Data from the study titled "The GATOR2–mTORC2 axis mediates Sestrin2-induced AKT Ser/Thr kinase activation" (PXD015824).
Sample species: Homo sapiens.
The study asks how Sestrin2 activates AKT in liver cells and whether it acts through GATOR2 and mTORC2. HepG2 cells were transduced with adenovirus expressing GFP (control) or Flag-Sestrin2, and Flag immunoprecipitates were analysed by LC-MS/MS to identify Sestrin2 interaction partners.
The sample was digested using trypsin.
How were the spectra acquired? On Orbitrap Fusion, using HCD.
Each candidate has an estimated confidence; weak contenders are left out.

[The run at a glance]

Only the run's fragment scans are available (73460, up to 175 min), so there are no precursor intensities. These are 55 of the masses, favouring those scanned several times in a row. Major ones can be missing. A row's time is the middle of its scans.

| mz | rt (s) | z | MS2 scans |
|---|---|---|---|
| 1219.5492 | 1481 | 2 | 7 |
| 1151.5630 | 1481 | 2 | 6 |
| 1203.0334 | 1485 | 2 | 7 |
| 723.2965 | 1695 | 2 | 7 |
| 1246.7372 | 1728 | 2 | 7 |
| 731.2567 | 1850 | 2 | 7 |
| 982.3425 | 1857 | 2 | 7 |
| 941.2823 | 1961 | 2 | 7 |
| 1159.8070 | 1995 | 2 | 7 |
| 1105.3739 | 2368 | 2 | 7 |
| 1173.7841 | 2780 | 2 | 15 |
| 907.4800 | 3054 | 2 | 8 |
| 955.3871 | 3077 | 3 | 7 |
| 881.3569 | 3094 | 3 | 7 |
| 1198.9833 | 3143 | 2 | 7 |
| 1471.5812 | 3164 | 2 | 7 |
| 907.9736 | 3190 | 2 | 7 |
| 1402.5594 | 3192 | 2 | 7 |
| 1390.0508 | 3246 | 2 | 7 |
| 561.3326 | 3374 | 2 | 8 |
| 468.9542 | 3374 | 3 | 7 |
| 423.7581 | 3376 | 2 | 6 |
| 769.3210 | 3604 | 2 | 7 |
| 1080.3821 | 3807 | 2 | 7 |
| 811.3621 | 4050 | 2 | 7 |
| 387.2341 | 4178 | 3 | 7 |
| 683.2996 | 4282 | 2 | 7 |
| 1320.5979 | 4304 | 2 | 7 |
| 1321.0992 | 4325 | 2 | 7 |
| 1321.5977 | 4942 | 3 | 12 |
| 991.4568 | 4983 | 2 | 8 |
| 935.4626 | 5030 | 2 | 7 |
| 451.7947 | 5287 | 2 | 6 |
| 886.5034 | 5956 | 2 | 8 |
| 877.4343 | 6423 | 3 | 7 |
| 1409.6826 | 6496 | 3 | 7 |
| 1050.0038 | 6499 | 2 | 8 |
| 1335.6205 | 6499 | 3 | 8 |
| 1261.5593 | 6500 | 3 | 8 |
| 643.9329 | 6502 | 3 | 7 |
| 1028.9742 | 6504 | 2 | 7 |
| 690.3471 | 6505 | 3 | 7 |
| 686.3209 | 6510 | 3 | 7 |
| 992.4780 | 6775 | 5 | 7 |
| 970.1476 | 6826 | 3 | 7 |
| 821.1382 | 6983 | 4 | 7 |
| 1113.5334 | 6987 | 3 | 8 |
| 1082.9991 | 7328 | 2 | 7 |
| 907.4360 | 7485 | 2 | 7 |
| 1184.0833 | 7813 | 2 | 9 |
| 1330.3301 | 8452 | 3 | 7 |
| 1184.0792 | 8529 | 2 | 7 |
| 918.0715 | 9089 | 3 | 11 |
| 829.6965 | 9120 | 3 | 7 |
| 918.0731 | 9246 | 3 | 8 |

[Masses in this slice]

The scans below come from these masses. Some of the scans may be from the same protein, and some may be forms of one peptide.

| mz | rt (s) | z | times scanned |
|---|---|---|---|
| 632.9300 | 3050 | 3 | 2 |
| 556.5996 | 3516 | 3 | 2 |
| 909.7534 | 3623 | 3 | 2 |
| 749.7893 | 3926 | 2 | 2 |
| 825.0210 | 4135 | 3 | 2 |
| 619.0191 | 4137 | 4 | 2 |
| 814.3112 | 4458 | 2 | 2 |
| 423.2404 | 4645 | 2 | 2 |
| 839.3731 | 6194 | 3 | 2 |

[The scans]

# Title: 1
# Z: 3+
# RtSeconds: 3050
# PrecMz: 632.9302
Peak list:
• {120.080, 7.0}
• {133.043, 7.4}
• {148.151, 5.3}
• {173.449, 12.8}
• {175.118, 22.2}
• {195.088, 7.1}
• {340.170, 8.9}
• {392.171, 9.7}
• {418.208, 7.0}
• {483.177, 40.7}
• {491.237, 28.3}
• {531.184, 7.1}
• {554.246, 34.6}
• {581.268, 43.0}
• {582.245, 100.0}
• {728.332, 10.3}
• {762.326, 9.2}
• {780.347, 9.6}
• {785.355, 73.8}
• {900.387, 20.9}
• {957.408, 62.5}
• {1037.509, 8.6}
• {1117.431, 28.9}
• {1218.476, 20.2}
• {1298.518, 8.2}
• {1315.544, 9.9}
Shortlist: {"HGQC(cam)VPTC(cam)GDGFYQDR": "very strong, 99%"}
Peak labels:
120.080 imm(F)
133.043 imm(C(cam))
175.118 y1
195.088 b2
418.208 y3
483.177 b4
531.184 internal PTC(cam)GD
581.268 y4
582.245 b5
728.332 y5
762.326 b7-H2O
780.347 b7
785.355 y6
900.387 y7
957.408 y8
1117.431 y9
1218.476 y10
1298.518 b12-H2O
1315.544 y11

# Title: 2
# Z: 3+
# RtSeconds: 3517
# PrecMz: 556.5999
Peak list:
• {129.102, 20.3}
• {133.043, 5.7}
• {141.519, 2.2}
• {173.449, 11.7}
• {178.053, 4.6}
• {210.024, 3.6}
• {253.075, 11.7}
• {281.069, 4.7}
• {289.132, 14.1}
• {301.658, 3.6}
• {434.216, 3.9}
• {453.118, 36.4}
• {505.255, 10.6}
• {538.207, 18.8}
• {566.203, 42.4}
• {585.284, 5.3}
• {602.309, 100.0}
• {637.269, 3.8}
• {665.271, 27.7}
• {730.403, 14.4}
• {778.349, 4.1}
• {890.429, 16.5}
Shortlist: {"C(pyrocam)HGDIVIC(cam)KPAVC(cam)R": "moderate, 75%"}
Peak labels:
133.043 imm(C(cam))
253.075 a2
281.069 b2
289.132 internal C(cam)K
301.658 y5 2+
434.216 y3
453.118 b4
505.255 y4
538.207 a5
566.203 b5
585.284 y5-NH3
602.309 y5
665.271 b6
730.403 y6
778.349 b7
890.429 y7

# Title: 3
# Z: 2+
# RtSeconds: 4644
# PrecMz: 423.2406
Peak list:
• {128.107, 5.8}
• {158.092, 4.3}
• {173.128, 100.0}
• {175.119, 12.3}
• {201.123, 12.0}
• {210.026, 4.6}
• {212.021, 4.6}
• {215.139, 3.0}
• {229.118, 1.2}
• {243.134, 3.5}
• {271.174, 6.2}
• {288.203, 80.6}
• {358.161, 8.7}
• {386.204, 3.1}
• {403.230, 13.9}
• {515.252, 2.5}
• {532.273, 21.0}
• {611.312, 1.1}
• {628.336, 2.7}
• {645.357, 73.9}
Shortlist: {"SLLEDIR": "weak, 50%", "SILEN(deam)LR": "weak, 40%"}
More than one peptide fits the precursor and some of the fragments.
Peak labels for the first candidate:
158.092 y1-NH3
173.128 a2
175.119 y1
201.123 b2
215.139 internal LE-CO
229.118 internal DI
243.134 internal LE
271.174 y2-NH3
288.203 y2
358.161 internal LED
386.204 y3-NH3
403.230 y3
532.273 y4
628.336 y5-NH3
645.357 y5

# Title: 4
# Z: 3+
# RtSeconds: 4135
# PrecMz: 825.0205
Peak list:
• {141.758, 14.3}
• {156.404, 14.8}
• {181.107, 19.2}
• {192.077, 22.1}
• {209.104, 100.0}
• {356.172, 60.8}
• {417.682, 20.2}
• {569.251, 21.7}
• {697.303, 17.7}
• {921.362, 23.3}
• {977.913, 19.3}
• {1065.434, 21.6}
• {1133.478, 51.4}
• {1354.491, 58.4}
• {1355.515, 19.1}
Shortlist: {"AHFYLESTGIC(cam)EAC(cam)HQSC(cam)FR": "strong, 90%"}
Peak labels:
181.107 a2
209.104 b2
356.172 b3
417.682 y6 2+
569.251 y4
697.303 y5
921.362 y15 2+
977.913 y16 2+
1065.434 y8
1354.491 y10

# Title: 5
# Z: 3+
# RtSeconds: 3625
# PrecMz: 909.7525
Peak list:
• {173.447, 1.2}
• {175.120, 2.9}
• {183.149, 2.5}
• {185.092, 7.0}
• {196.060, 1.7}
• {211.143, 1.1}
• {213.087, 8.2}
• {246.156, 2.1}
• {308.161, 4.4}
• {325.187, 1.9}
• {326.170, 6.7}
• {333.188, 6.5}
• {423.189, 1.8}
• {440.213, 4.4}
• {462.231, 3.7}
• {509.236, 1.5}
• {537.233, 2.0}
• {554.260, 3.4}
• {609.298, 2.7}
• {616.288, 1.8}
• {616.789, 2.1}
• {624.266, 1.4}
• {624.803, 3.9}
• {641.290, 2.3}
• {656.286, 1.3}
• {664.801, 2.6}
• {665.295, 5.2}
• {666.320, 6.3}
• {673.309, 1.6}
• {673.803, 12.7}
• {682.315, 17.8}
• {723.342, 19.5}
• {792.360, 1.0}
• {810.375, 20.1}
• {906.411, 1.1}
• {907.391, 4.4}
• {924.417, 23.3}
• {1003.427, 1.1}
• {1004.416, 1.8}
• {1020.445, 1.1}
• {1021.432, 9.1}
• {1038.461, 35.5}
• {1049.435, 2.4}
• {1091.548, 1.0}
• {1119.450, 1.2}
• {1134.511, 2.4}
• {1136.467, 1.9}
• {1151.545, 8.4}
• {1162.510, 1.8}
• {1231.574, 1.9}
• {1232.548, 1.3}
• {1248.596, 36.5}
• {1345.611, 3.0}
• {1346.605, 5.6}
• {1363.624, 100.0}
Shortlist: unknown

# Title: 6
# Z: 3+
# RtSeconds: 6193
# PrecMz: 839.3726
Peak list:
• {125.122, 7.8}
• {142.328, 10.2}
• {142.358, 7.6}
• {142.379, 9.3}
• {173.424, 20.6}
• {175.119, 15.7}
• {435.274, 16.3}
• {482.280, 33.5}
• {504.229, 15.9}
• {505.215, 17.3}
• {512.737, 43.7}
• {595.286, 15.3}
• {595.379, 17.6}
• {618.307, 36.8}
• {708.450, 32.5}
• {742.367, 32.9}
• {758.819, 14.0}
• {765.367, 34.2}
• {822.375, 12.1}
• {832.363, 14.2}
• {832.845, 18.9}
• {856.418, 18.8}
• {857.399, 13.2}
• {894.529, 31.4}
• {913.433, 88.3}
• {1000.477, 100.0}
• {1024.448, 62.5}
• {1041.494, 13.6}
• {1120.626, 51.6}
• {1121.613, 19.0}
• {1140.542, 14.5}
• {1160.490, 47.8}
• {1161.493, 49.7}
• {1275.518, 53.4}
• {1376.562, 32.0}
Shortlist: {"QQQHLFGSN(deam)VTDC(cam)SGNFC(cam)LFR": "moderate, 65%", "Q(deam)QQHLFGSNVTDC(cam)SGNFC(cam)LFR": "very weak, 15%", "QQQ(deam)HLFGSNVTDC(cam)SGNFC(cam)LFR": "very weak, 10%", "QQ(deam)QHLFGSNVTDC(cam)SGNFC(cam)LFR": "very weak, 5%"}
The site of the modification is ambiguous.
Peak labels for the first candidate:
175.119 y1
435.274 y3
504.229 b4-H2O
505.215 b4-NH3
512.737 b9-NH3 2+
618.307 b5-NH3
742.367 y5
758.819 b13 2+
765.367 b6-NH3
822.375 b7-NH3
856.418 y6
913.433 y7
1000.477 y8
1024.448 b9-NH3
1041.494 b9
1140.542 b10
1160.490 y9
1161.493 y9 iso1
1275.518 y10
1376.562 y11

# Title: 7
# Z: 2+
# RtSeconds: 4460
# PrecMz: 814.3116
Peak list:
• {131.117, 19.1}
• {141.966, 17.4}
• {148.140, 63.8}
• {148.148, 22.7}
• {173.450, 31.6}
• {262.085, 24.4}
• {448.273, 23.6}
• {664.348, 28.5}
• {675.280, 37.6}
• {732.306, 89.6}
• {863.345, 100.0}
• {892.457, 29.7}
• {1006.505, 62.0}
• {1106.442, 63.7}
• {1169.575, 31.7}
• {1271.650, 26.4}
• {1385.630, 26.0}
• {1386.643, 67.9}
Shortlist: {"TC(cam)MEGWMGPEC(cam)NR": "strong, 90%"}
Peak labels:
262.085 b2
675.280 y5
732.306 y6
863.345 y7
1106.442 y9
Further peaks fit a co-eluting peptide: LQDTYNLDTDTISK, 2+, precursor 813.89. Ions: y4 448.273, y6 664.348, y8 892.457, y9 1006.505, y12 1385.630

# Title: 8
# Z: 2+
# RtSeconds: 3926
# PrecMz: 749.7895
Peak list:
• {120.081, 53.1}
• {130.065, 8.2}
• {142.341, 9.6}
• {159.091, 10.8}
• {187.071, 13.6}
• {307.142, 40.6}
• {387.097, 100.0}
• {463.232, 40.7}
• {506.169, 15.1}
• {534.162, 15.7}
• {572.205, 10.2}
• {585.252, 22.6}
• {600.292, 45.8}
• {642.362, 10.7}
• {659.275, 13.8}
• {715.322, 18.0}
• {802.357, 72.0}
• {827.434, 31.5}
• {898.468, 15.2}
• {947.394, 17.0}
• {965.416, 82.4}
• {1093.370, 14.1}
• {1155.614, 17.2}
Shortlist: {"C(pyrocam)GEGFYSDHGVC(cam)K": "moderate, 70%"}
Peak labels:
120.081 imm(F)
187.071 internal GE
307.142 y2
387.097 b4
463.232 y4
506.169 a5
534.162 b5
585.252 y10 2+
600.292 y5
715.322 y6
802.357 y7
947.394 y8-H2O
965.416 y8
1093.370 b10

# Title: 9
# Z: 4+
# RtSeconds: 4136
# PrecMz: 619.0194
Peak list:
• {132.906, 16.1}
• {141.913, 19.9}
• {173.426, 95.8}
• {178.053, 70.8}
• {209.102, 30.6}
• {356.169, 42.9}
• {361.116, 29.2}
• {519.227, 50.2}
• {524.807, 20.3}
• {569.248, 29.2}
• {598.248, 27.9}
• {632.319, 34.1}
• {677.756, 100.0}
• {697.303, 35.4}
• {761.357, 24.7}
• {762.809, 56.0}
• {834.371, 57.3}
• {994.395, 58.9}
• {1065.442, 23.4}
The same neutral mass as scan 4, at another charge and at about the same time. The peaks in common include that scan's b2, b3, y4, y5 and y8.
Shortlist: {"AHFYLESTGIC(cam)EAC(cam)HQSC(cam)FR": "very strong, 99%"}
Peak labels:
209.102 b2
356.169 b3
361.116 internal C(cam)EA
519.227 b4
569.248 y4
632.319 b5
677.756 y10 2+
697.303 y5
761.357 b6
762.809 y12 2+
834.371 y6
994.395 y7
1065.442 y8

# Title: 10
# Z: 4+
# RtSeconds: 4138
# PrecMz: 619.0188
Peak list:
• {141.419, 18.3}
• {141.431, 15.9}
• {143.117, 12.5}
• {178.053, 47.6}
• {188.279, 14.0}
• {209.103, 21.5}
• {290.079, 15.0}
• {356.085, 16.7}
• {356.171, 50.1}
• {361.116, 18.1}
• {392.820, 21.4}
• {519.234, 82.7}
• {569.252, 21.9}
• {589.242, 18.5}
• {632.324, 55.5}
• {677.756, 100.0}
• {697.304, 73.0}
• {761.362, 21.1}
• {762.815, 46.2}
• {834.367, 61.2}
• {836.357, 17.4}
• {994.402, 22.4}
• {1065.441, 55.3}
Same precursor as scan 9 and at about the same time. Recurring here: scan 9's b6, y4, y5, y6, y7, y8, y10 2+ and y12 2+.
Shortlist: {"AHFYLESTGIC(cam)EAC(cam)HQSC(cam)FR": "very strong, 99%"}
Peak labels:
209.103 b2
290.079 internal C(cam)E
356.171 b3
361.116 internal C(cam)EA
519.234 b4
569.252 y4
632.324 b5
677.756 y10 2+
697.304 y5
761.362 b6
762.815 y12 2+
834.367 y6
994.402 y7
1065.441 y8

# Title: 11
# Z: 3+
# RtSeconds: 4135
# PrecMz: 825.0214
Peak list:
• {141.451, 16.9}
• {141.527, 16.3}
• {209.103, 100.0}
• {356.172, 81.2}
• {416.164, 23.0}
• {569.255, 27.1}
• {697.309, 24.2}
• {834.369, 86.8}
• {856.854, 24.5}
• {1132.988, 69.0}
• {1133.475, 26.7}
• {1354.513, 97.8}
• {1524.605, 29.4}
The same precursor as scan 4 and at about the same time. Recurring here: scan 4's b2, b3, y4, y5 and y10.
Shortlist: {"AHFYLESTGIC(cam)EAC(cam)HQSC(cam)FR": "strong, 90%"}
Peak labels:
209.103 b2
356.172 b3
569.255 y4
697.309 y5
834.369 y6
856.854 y14 2+
1132.988 y18 2+
1354.513 y10
1524.605 y12

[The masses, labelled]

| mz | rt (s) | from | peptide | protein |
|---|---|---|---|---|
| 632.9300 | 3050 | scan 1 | HGQC(cam)VPTC(cam)GDGFYQDR | FRAS1 |
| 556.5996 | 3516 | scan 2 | C(pyrocam)HGDIVIC(cam)KPAVC(cam)R (uncertain) | FRAS1, if the peptide is right |
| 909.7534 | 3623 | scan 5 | unassigned | - |
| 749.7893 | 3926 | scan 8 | C(pyrocam)GEGFYSDHGVC(cam)K (uncertain) | FRAS1, if the peptide is right |
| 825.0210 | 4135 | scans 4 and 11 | AHFYLESTGIC(cam)EAC(cam)HQSC(cam)FR | FRAS1 |
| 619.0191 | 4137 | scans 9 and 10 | AHFYLESTGIC(cam)EAC(cam)HQSC(cam)FR | FRAS1 |
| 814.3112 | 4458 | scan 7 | TC(cam)MEGWMGPEC(cam)NR | JAG1 |
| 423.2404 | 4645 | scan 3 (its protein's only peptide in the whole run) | SLLEDIR (only a guess) | KRT24 (or a close relative), a contaminant, if the peptide is right (rests on one peptide) |
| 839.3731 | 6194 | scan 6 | QQQHLFGSN(deam)VTDC(cam)SGNFC(cam)LFR (site uncertain) | TF |

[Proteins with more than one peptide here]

- Scans 1, 4, 9, 10 and 11: 2 peptides of Extracellular matrix organizing protein FRAS1 (FRAS1, Q86XX4). These scans cover residues 492-507 and 701-720 of its 4008 residues. Scans 2 and 8 may belong here too.